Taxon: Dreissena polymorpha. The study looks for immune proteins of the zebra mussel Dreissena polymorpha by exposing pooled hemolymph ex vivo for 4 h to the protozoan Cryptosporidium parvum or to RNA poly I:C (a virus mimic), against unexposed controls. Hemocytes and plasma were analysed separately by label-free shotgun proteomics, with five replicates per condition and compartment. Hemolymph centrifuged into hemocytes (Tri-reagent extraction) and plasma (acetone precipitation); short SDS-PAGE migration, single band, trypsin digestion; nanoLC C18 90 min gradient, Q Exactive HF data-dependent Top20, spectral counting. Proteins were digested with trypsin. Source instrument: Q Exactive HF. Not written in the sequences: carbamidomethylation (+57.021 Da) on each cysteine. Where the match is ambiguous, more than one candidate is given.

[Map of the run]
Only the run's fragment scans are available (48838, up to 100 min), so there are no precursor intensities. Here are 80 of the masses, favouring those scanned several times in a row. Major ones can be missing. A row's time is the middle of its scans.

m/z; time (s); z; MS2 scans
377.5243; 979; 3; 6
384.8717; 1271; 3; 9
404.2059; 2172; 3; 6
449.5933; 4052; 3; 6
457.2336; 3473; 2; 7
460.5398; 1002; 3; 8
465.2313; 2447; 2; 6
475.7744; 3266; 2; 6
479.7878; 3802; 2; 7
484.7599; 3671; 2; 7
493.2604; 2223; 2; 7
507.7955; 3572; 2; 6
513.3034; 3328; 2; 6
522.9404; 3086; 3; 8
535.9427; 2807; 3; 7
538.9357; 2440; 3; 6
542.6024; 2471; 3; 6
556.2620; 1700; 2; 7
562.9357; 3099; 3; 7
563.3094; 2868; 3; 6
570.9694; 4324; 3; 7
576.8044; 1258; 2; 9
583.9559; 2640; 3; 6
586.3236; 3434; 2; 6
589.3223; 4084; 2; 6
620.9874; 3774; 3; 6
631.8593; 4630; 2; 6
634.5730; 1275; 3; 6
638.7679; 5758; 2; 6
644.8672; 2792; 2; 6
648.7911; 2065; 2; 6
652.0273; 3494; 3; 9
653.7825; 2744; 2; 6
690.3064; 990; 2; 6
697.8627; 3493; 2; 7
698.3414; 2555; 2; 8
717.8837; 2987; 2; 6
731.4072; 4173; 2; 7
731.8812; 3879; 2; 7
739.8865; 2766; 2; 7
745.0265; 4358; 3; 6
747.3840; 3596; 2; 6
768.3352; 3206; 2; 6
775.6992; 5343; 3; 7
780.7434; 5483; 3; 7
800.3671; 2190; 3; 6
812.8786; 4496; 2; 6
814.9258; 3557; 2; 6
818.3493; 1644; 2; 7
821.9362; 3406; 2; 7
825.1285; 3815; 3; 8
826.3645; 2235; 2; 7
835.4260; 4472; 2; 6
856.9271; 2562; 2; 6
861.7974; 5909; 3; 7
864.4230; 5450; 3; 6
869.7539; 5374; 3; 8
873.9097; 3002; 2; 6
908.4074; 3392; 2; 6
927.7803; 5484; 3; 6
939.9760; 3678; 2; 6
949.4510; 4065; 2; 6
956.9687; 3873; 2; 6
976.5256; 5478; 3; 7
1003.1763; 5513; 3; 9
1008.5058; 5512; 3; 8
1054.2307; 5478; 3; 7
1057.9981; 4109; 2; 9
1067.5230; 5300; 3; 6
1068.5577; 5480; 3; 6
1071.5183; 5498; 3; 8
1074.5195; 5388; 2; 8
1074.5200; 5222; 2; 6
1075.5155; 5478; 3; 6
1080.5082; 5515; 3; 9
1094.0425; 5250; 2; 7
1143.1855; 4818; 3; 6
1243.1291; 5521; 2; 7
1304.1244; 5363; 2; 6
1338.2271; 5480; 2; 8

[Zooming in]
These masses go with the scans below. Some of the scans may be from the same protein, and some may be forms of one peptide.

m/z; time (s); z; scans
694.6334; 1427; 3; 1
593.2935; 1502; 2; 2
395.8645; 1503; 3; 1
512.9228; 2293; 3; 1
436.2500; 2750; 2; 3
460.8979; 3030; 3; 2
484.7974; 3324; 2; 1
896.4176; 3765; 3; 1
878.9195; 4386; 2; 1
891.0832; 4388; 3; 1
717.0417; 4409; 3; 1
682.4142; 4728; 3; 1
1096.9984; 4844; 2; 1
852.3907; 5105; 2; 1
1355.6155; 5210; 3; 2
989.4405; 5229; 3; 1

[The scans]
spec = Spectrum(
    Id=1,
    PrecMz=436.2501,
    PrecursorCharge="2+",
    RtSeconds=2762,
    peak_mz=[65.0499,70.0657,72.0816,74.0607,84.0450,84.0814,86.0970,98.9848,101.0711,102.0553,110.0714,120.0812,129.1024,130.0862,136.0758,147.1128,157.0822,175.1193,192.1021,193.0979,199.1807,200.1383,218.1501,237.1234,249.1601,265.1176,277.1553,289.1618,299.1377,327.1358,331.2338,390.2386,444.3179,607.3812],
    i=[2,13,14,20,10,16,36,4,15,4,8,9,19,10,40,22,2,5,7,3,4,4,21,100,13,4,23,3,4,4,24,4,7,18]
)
Candidates, best first: {"TYYIIAK": "very high, 99%"}
From: NTR domain-containing protein (DPMN_153652, A0A9D4FQB4)
Explained peaks: a1+ 74.0607, imm. K-NH3 84.0814, imm. L/I 86.0970, y1-H2O+ 129.1024, y1-NH3+ 130.0862, imm. Y 136.0758, y1+ 147.1128, y2-H2O+ 200.1383, y2+ 218.1501, a2+ 237.1234, YI-CO internal 249.1601, b2+ 265.1176, YI internal 277.1553, YY-CO internal 299.1377, YY internal 327.1358, y3+ 331.2338, YII internal 390.2386, y4+ 444.3179, y5+ 607.3812

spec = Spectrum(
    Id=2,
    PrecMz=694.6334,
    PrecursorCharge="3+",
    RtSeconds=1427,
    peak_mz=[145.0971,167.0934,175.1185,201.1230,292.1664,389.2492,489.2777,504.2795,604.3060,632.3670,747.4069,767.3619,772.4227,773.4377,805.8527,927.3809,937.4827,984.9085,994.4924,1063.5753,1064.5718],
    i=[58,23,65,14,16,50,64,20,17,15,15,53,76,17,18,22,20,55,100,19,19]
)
Candidates, best first: {"LDDECRQCEEDKDTLR": "high, 90%"}
From: Uncharacterized protein (DPMN_148574, A0A9D4FC52)
Explained peaks: y1+ 175.1185, a2+ 201.1230, y3+ 389.2492, y4+ 504.2795, y5+ 632.3670, y6+ 747.4069, y14++ 927.3809, y15++ 984.9085

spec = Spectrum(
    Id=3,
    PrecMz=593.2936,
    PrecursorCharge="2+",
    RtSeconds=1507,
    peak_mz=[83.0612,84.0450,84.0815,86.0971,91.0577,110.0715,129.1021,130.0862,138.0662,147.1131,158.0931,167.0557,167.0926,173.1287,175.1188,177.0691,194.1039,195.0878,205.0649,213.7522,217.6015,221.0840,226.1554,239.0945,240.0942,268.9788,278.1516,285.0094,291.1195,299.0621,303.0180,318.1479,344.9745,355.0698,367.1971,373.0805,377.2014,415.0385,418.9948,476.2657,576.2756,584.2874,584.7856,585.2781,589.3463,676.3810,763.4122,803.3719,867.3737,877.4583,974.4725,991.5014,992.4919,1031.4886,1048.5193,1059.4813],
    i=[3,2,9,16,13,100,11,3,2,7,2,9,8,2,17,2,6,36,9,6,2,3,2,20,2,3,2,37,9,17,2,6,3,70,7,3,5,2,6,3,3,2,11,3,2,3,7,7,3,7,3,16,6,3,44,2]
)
Candidates, best first: {"HGNNSSLVAMR": "very high, 99%"}
From: Profilin (DPMN_138957, A0A9D4G4V5)
Explained peaks: imm. L/I 86.0971, imm. H 110.0715, y1-NH3+ 158.0931, a2+ 167.0926, y1+ 175.1188, b2+ 195.0878, b3-H2O+ 291.1195, y3+ 377.2014, y4+ 476.2657, precursor-H2O++ 584.2874, precursor-NH3++ 584.7856, y5+ 589.3463, y6+ 676.3810, y7+ 763.4122, y8+ 877.4583, y9-NH3+ 974.4725, y9+ 991.5014, y10-NH3+ 1031.4886, y10+ 1048.5193

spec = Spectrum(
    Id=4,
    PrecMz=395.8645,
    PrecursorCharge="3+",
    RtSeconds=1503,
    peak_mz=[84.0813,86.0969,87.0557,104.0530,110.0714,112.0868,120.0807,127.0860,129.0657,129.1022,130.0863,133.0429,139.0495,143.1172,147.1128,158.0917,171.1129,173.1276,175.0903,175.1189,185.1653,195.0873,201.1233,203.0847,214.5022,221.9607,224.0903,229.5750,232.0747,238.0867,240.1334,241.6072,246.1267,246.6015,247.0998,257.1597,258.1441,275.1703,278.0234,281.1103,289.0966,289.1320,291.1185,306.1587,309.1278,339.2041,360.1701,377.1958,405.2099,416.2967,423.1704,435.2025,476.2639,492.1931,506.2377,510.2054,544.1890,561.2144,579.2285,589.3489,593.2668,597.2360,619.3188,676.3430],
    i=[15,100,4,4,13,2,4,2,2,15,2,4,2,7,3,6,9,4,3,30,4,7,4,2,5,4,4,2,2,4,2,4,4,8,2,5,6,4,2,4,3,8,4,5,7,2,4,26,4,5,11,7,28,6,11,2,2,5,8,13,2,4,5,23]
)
The same neutral mass as scan 3, at another charge and at about the same time. The peaks in common include that scan's b2+, y1+, y3+, y4+ and y5+.
Candidates, best first: {"HGNNSSLVAMR": "very high, 99%"}
From: Profilin (DPMN_138957, A0A9D4G4V5)
Explained peaks: imm. L/I 86.0969, imm. N 87.0557, imm. M 104.0530, imm. H 110.0714, imm. R-NH3 112.0868, VA-CO internal 143.1172, y1-NH3+ 158.0917, VA internal 171.1129, SL-CO internal 173.1276, y1+ 175.1189, b2+ 195.0873, SL internal 201.1233, b4-H2O++ 203.0847, b5-H2O++ 246.6015, y2-NH3+ 289.1320, b3-H2O+ 291.1185, y2+ 306.1587, b3+ 309.1278, y3-NH3+ 360.1701, y3+ 377.1958, b4+ 423.1704, y4+ 476.2639, b5-H2O+ 492.1931, b10++ 506.2377, b5+ 510.2054, b6-H2O+ 579.2285, y5+ 589.3489, b6+ 597.2360

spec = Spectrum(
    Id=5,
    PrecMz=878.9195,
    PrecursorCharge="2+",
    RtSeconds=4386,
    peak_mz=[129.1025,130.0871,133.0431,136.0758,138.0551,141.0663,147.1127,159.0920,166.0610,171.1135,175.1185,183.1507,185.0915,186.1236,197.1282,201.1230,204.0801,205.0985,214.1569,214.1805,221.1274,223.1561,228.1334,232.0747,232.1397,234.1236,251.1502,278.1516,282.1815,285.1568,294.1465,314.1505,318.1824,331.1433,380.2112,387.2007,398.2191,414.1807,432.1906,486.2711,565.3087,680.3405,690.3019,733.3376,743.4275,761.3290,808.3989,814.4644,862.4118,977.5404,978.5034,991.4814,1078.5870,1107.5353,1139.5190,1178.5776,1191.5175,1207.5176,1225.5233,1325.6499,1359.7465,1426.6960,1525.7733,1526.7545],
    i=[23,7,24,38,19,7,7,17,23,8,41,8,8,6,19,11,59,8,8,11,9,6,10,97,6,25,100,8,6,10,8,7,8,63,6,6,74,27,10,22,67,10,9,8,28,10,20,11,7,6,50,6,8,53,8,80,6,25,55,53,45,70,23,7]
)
Candidates, best first: {"CAVTFAEVAQDGSFVR": "very high, 99%"}
From: Uncharacterized protein (DPMN_148574, A0A9D4FC52)
Explained peaks: a1+ 133.0431, AV internal 171.1135, y1+ 175.1185, VT internal 201.1230, a2+ 204.0801, b2+ 232.0747, b3+ 331.1433, b4-H2O+ 414.1807, b4+ 432.1906, y5+ 565.3087, y6+ 680.3405, b7-H2O+ 761.3290, y7+ 808.3989, y8-NH3+ 862.4118, y9+ 978.5034, y10+ 1107.5353, y11+ 1178.5776, y12+ 1325.6499, y13+ 1426.6960, y14+ 1525.7733

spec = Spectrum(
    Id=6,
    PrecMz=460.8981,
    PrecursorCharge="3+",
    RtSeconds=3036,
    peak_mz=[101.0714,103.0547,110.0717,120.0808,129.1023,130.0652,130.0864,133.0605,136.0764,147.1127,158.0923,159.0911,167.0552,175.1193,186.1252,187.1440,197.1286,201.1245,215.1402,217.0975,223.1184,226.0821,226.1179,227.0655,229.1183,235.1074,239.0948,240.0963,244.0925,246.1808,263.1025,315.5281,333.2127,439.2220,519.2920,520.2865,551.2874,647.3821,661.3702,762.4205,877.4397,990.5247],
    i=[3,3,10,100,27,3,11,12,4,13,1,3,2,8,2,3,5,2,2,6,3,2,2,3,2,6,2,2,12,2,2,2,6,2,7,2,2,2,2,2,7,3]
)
Candidates, best first: {"FDQLDDKWSVK": "very high, 99%"}
From: Chitin-binding type-2 domain-containing protein (DPMN_064731, A0A9D4CE42)
Explained peaks: imm. Q 101.0714, imm. F 120.0808, y1-H2O+ 129.1023, y1-NH3+ 130.0864, y1+ 147.1127, imm. W 159.0911, LD-CO internal 201.1245, LD internal 229.1183, a2+ 235.1074, DQ internal 244.0925, y2+ 246.1808, b2+ 263.1025, y3+ 333.2127, y7++ 439.2220, y4+ 519.2920, y9-NH3++ 551.2874, y5+ 647.3821, y6+ 762.4205, y7+ 877.4397, y8+ 990.5247

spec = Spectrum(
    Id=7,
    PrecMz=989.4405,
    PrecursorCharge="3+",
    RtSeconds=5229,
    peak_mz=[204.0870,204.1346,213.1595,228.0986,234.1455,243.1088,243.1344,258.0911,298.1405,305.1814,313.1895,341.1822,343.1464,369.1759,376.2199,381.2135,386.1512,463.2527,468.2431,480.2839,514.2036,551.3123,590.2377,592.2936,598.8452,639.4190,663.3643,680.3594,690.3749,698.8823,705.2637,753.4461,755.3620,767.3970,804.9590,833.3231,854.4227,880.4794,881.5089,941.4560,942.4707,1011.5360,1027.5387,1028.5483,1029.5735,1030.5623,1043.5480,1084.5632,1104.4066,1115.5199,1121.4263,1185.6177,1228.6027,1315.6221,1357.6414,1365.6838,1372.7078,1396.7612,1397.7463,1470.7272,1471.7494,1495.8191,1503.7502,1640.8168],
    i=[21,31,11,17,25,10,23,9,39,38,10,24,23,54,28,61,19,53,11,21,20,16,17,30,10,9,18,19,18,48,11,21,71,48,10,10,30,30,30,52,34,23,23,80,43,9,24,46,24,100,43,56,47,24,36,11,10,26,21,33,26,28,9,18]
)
Candidates, best first: {"FGPCQDQSSNPMNNGFTGFISEAVFSK": "very high, 99%"}
From: Chitin-binding type-2 domain-containing protein (DPMN_064731, A0A9D4CE42)
Explained peaks: y2+ 234.1455, y3+ 381.2135, PCQ internal 386.1512, y4-NH3+ 463.2527, y4+ 480.2839, PMNNG internal 514.2036, y5+ 551.3123, b5+ 590.2377, y6+ 680.3594, b6+ 705.2637, y7+ 767.3970, b7+ 833.3231, y8+ 880.4794, y9+ 1027.5387, y10+ 1084.5632, b10-NH3+ 1104.4066, b10+ 1121.4263, y11+ 1185.6177, y14+ 1503.7502

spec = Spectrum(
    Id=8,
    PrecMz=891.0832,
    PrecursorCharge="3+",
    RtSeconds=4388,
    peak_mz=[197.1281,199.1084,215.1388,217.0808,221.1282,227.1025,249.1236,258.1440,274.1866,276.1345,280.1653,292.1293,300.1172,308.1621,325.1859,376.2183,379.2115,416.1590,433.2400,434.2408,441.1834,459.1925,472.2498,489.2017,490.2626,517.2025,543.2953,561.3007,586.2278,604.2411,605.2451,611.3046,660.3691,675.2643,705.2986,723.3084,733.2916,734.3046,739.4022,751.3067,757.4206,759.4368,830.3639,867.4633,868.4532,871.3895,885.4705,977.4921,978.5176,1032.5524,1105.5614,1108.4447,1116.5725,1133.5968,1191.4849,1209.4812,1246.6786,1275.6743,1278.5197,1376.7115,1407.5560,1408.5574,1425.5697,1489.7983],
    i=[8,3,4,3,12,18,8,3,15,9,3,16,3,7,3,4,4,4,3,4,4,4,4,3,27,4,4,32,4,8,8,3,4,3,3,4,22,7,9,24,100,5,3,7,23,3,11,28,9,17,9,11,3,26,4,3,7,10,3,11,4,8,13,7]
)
Candidates, best first: {"YDHTSFPEMTSEITFQPVAGGTQK": "very high, 99%"}
From: Chitin-binding type-2 domain-containing protein (DPMN_064731, A0A9D4CE42)
Explained peaks: PV internal 197.1281, PE-CO internal 199.1084, IT internal 215.1388, SE internal 217.0808, TF-CO internal 221.1282, PE internal 227.1025, TF internal 249.1236, y2-NH3+ 258.1440, FQ internal 276.1345, QPV internal 325.1859, y3+ 376.2183, y8++ 379.2115, b3+ 416.1590, y4+ 433.2400, y9-H2O++ 434.2408, PEMT internal 459.1925, y5-H2O+ 472.2498, b8++ 489.2017, y5+ 490.2626, b4+ 517.2025, y6-H2O+ 543.2953, y6+ 561.3007, b5-H2O+ 586.2278, b5+ 604.2411, b10++ 605.2451, y7+ 660.3691, PEMTSE internal 675.2643, a6+ 723.3084, b6-H2O+ 733.2916, y8-H2O+ 739.4022, b6+ 751.3067, y8+ 757.4206, y9-H2O+ 867.4633, y9-NH3+ 868.4532, y9+ 885.4705, y10+ 1032.5524, b9+ 1108.4447, y11-NH3+ 1116.5725, y11+ 1133.5968, b10-H2O+ 1191.4849, b10+ 1209.4812, y12+ 1246.6786, b11-H2O+ 1278.5197, b12-H2O+ 1407.5560, b12+ 1425.5697

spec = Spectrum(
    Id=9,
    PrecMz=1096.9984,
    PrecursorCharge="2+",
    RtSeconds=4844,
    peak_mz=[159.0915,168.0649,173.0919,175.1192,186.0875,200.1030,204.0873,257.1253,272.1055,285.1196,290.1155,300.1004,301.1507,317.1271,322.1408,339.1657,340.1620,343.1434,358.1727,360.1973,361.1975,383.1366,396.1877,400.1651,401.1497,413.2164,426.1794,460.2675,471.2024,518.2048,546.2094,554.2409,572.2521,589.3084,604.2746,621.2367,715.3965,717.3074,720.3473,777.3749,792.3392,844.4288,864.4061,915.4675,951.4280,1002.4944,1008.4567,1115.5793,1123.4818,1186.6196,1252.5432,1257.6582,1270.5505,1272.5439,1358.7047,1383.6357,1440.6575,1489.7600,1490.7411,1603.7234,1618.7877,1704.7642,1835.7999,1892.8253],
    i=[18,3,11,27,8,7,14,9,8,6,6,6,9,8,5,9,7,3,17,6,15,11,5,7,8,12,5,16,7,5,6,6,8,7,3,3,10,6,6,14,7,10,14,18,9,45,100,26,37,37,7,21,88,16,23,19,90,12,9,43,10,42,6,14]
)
Candidates, best first: {"TAQGMTYGIFDGSSGMEVWR": "high, 90%"}
From: Chitin-binding type-2 domain-containing protein (DPMN_064731, A0A9D4CE42)
Explained peaks: imm. W 159.0915, b2+ 173.0919, y1+ 175.1192, QG internal 186.0875, AQ internal 200.1030, AQG internal 257.1253, GMT-H2O internal 272.1055, GMT internal 290.1155, b3+ 301.1507, QGM internal 317.1271, TYG internal 322.1408, b4-H2O+ 340.1620, b4+ 358.1727, y2+ 361.1975, y3+ 460.2675, b5-H2O+ 471.2024, b6-H2O+ 572.2521, y4+ 589.3084, y5+ 720.3473, y6+ 777.3749, b8-H2O+ 792.3392, y7+ 864.4061, y8+ 951.4280, y9+ 1008.4567, y10+ 1123.4818, y11-H2O+ 1252.5432, y11+ 1270.5505, y12+ 1383.6357, y13+ 1440.6575, y14+ 1603.7234, y15+ 1704.7642, y16+ 1835.7999, y17+ 1892.8253

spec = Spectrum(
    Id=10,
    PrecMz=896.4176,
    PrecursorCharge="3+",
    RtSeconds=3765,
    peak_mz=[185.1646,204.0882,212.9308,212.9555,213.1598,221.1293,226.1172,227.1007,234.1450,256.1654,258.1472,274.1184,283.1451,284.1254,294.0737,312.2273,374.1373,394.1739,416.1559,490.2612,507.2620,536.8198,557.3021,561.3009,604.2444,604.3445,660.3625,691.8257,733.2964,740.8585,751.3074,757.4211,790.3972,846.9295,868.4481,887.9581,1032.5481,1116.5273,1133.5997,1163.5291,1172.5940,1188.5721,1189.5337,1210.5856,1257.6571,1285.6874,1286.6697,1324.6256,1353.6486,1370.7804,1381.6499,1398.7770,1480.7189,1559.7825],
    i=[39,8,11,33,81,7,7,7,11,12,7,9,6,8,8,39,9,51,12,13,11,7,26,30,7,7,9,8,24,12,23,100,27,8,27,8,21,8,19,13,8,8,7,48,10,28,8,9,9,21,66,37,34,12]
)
Against scan 8, this peptide measures about 16.00 Da heavier. Shared peaks include that scan's b5+, b6+, y5+, y6+, y7+, y8+, y10+ and y11+.
Candidates, best first: {"YDHTSFPEM[Oxidation]TSEITFQPVAGGTQK": "high, 90%"}
From: Chitin-binding type-2 domain-containing protein (DPMN_064731, A0A9D4CE42)
Explained peaks: y2-NH3+ 258.1472, PEM[Oxidation] internal 374.1373, b3+ 416.1559, y5+ 490.2612, y6+ 561.3009, b5+ 604.2444, y7+ 660.3625, b6-H2O+ 733.2964, b6+ 751.3074, y8+ 757.4211, y16-H2O++ 846.9295, y9-NH3+ 868.4481, y10+ 1032.5481, y11+ 1133.5997

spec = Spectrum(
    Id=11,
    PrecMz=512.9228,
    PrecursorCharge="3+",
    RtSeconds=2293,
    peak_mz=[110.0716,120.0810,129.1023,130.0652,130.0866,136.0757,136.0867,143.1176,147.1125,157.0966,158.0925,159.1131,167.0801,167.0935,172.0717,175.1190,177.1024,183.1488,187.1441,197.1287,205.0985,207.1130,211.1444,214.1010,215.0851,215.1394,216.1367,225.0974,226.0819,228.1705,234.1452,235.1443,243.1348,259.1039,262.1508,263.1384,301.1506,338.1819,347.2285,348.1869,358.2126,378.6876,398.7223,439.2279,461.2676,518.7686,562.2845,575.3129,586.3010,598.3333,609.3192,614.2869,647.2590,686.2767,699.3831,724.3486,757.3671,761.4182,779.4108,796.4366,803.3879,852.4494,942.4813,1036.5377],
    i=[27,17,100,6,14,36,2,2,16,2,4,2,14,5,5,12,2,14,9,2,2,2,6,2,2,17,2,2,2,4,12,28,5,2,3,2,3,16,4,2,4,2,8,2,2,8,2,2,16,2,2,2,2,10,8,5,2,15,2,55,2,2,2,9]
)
Candidates, best first: {"LENGSPSKDFDLSK": "very high, 99%"}
From: Uncharacterized protein (DPMN_148574, A0A9D4FC52)
Explained peaks: imm. F 120.0810, y1-H2O+ 129.1023, y1-NH3+ 130.0866, y1+ 147.1125, a2+ 215.1394, y2-H2O+ 216.1367, y2+ 234.1452, b2+ 243.1348, NGS internal 259.1039, y3+ 347.2285, y9++ 518.7686, y10++ 562.2845, y5+ 609.3192, y6+ 724.3486, y7+ 852.4494, y9+ 1036.5377

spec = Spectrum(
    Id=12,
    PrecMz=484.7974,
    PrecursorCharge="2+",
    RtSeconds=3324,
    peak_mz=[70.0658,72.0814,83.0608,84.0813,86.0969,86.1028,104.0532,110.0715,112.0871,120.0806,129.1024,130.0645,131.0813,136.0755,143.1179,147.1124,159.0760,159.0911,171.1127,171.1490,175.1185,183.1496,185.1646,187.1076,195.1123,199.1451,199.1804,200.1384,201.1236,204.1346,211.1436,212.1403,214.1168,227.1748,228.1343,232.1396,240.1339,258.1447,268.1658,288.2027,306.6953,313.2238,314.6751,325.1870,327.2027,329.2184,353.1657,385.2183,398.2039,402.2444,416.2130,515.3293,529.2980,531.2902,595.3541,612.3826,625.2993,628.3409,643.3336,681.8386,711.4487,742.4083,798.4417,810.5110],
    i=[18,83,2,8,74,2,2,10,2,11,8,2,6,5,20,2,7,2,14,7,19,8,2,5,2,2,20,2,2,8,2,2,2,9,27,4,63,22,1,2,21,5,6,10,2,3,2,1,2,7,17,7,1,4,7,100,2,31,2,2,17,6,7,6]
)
Candidates, best first: {"ASVVPINLR": "very high, 99%"}
From: Chitin-binding type-2 domain-containing protein (DPMN_064731, A0A9D4CE42)
Explained peaks: imm. P 70.0658, imm. V 72.0814, imm. L/I 86.0969, imm. R-NH3 112.0871, a2+ 131.0813, b2+ 159.0760, VV-CO internal 171.1490, y1+ 175.1185, PI-CO internal 183.1496, SV internal 187.1076, VV internal 199.1451, IN-CO internal 200.1384, PI internal 211.1436, IN internal 228.1343, b3-H2O+ 240.1339, b3+ 258.1447, y2+ 288.2027, y5++ 306.6953, PIN internal 325.1870, y3-NH3+ 385.2183, y3+ 402.2444, y4+ 515.3293, y5-NH3+ 595.3541, y5+ 612.3826, y6+ 711.4487, y7+ 810.5110

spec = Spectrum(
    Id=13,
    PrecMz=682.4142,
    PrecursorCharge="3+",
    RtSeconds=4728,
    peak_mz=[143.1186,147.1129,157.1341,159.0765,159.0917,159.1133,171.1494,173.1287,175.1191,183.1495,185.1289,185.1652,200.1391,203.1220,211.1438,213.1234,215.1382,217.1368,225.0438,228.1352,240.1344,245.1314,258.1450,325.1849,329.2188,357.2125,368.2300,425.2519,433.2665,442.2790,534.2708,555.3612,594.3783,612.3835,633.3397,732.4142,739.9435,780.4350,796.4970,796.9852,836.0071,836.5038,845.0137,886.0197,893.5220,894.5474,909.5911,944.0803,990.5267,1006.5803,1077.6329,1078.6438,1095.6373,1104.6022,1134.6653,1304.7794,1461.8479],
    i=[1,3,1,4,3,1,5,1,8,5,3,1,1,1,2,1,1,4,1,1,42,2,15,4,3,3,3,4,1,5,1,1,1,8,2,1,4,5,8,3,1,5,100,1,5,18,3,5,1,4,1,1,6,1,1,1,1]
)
Compared with scan 12, this peptide measures about 1076.64 Da heavier. The peaks in common include that scan's b2+, b3+ and y1+. Moved by the same mass, divided by the ion's charge: scan 12's y5++ to 845.0137 (y16++ here).
Candidates, best first: {"ASVVPINLRGEIIAGLGPLR": "very high, 99%"}
From: Chitin-binding type-2 domain-containing protein (DPMN_064731, A0A9D4CE42)
Explained peaks: IA-CO internal 157.1341, b2+ 159.0765, y1+ 175.1191, PI-CO internal 183.1495, IA internal 185.1289, IN-CO internal 200.1391, PI internal 211.1438, IN internal 228.1352, b3-H2O+ 240.1344, b3+ 258.1450, PIN internal 325.1849, a4+ 329.2188, b4+ 357.2125, y3-NH3+ 368.2300, y4-NH3+ 425.2519, y4+ 442.2790, y5+ 555.3612, y6+ 612.3835, y14++ 739.9435, y8+ 796.4970, y16-H2O++ 836.0071, y16-NH3++ 836.5038, y16++ 845.0137, y17++ 894.5474, y9+ 909.5911, y18++ 944.0803, y11-H2O+ 1077.6329, y11-H2O+ iso1 1078.6438, y14-NH3+ 1461.8479

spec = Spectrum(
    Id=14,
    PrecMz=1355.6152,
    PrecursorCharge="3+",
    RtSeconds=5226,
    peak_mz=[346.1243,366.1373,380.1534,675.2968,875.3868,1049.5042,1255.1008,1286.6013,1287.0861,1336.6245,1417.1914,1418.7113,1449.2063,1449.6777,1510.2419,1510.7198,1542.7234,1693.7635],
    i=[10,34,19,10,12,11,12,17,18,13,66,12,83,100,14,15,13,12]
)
Candidates, best first: not identified

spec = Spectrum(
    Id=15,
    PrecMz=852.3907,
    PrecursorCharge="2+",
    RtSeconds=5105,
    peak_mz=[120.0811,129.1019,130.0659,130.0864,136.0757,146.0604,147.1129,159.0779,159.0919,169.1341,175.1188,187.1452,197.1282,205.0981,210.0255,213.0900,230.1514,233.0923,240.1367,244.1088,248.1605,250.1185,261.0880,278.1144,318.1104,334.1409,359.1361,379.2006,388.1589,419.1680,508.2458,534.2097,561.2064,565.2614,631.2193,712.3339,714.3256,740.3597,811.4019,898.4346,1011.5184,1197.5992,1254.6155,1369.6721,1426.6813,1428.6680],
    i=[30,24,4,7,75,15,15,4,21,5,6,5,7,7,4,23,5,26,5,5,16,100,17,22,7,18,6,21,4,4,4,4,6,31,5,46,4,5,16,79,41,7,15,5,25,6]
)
Candidates, best first: {"NYGDGWISVFGEMTK": "very high, 99%"}
From: Chitin-binding type-2 domain-containing protein (DPMN_064731, A0A9D4CE42)
Explained peaks: imm. F 120.0811, y1-H2O+ 129.1019, y1-NH3+ 130.0864, imm. Y 136.0757, y1+ 147.1129, imm. W 159.0919, FG internal 205.0981, y2-H2O+ 230.1514, GW internal 244.1088, y2+ 248.1605, a2+ 250.1185, b2-NH3+ 261.0880, b2+ 278.1144, b3-NH3+ 318.1104, FGE internal 334.1409, DGW internal 359.1361, y3+ 379.2006, y4+ 508.2458, y5+ 565.2614, y6+ 712.3339, y7+ 811.4019, y8+ 898.4346, y9+ 1011.5184, y10+ 1197.5992, y11+ 1254.6155

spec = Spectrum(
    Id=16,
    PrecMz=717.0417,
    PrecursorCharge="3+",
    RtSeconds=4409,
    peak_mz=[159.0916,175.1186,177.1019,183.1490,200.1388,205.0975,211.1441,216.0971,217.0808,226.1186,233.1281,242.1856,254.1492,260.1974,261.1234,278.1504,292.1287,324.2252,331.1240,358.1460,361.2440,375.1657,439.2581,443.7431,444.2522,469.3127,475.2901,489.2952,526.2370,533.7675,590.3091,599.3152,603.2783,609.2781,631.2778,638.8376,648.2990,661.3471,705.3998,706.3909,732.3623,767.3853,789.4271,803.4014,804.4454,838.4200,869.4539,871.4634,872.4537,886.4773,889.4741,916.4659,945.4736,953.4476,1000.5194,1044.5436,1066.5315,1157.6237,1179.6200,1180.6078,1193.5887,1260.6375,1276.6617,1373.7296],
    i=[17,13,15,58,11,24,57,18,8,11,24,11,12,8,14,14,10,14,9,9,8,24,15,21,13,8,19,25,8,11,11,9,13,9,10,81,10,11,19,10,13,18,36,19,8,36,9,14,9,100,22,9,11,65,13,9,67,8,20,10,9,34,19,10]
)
Candidates, best first: {"FGSENIKLPYNPAGWNTLK": "very high, 99%"}
From: Chitin-binding type-2 domain-containing protein (DPMN_064731, A0A9D4CE42)
Explained peaks: imm. W 159.0916, a2+ 177.1019, b2+ 205.0975, PAG internal 226.1186, y2-H2O+ 242.1856, y2+ 260.1974, b3+ 292.1287, SEN internal 331.1240, y3+ 361.2440, PYN internal 375.1657, y8++ 443.7431, NIKL internal 469.3127, y4+ 475.2901, b6-NH3+ 631.2778, b6+ 648.2990, y7+ 789.4271, y8-NH3+ 869.4539, b8-H2O+ 871.4634, b8-NH3+ 872.4537, y8+ 886.4773, b8+ 889.4741, b17++ 945.4736, y9+ 1000.5194, y11+ 1260.6375, y12+ 1373.7296

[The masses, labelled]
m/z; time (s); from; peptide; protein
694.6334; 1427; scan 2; LDDECRQCEEDKDTLR; Uncharacterized protein (A0A9D4FC52)
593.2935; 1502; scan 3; HGNNSSLVAMR; Profilin (A0A9D4G4V5)
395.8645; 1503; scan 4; HGNNSSLVAMR; Profilin (A0A9D4G4V5)
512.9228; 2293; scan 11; LENGSPSKDFDLSK; Uncharacterized protein (A0A9D4FC52)
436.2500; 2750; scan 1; TYYIIAK; NTR domain-containing protein (A0A9D4FQB4)
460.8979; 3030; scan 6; FDQLDDKWSVK; Chitin-binding type-2 domain-containing protein (A0A9D4CE42)
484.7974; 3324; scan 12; ASVVPINLR; Chitin-binding type-2 domain-containing protein (A0A9D4CE42)
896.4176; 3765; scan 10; YDHTSFPEM[Oxidation]TSEITFQPVAGGTQK; Chitin-binding type-2 domain-containing protein (A0A9D4CE42)
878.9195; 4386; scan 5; CAVTFAEVAQDGSFVR; Uncharacterized protein (A0A9D4FC52)
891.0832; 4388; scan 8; YDHTSFPEMTSEITFQPVAGGTQK; Chitin-binding type-2 domain-containing protein (A0A9D4CE42)
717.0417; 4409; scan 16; FGSENIKLPYNPAGWNTLK; Chitin-binding type-2 domain-containing protein (A0A9D4CE42)
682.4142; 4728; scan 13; ASVVPINLRGEIIAGLGPLR; Chitin-binding type-2 domain-containing protein (A0A9D4CE42)
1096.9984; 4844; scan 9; TAQGMTYGIFDGSSGMEVWR; Chitin-binding type-2 domain-containing protein (A0A9D4CE42)
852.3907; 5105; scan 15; NYGDGWISVFGEMTK; Chitin-binding type-2 domain-containing protein (A0A9D4CE42)
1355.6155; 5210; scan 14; unknown; -
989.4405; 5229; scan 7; FGPCQDQSSNPMNNGFTGFISEAVFSK; Chitin-binding type-2 domain-containing protein (A0A9D4CE42)

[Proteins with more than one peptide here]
- Scans 2, 5 and 11: 3 peptides of Uncharacterized protein (DPMN_148574, A0A9D4FC52). These scans cover residues 92-107 and 231-260 of its 342 residues.
- Scans 6, 7, 8, 9, 10, 12, 13, 15 and 16: 8 peptides of Chitin-binding type-2 domain-containing protein (DPMN_064731, A0A9D4CE42). These scans cover residues 1585-1610, 1613-1656, 1693-1711 and 1732-1778 of its 1800 residues.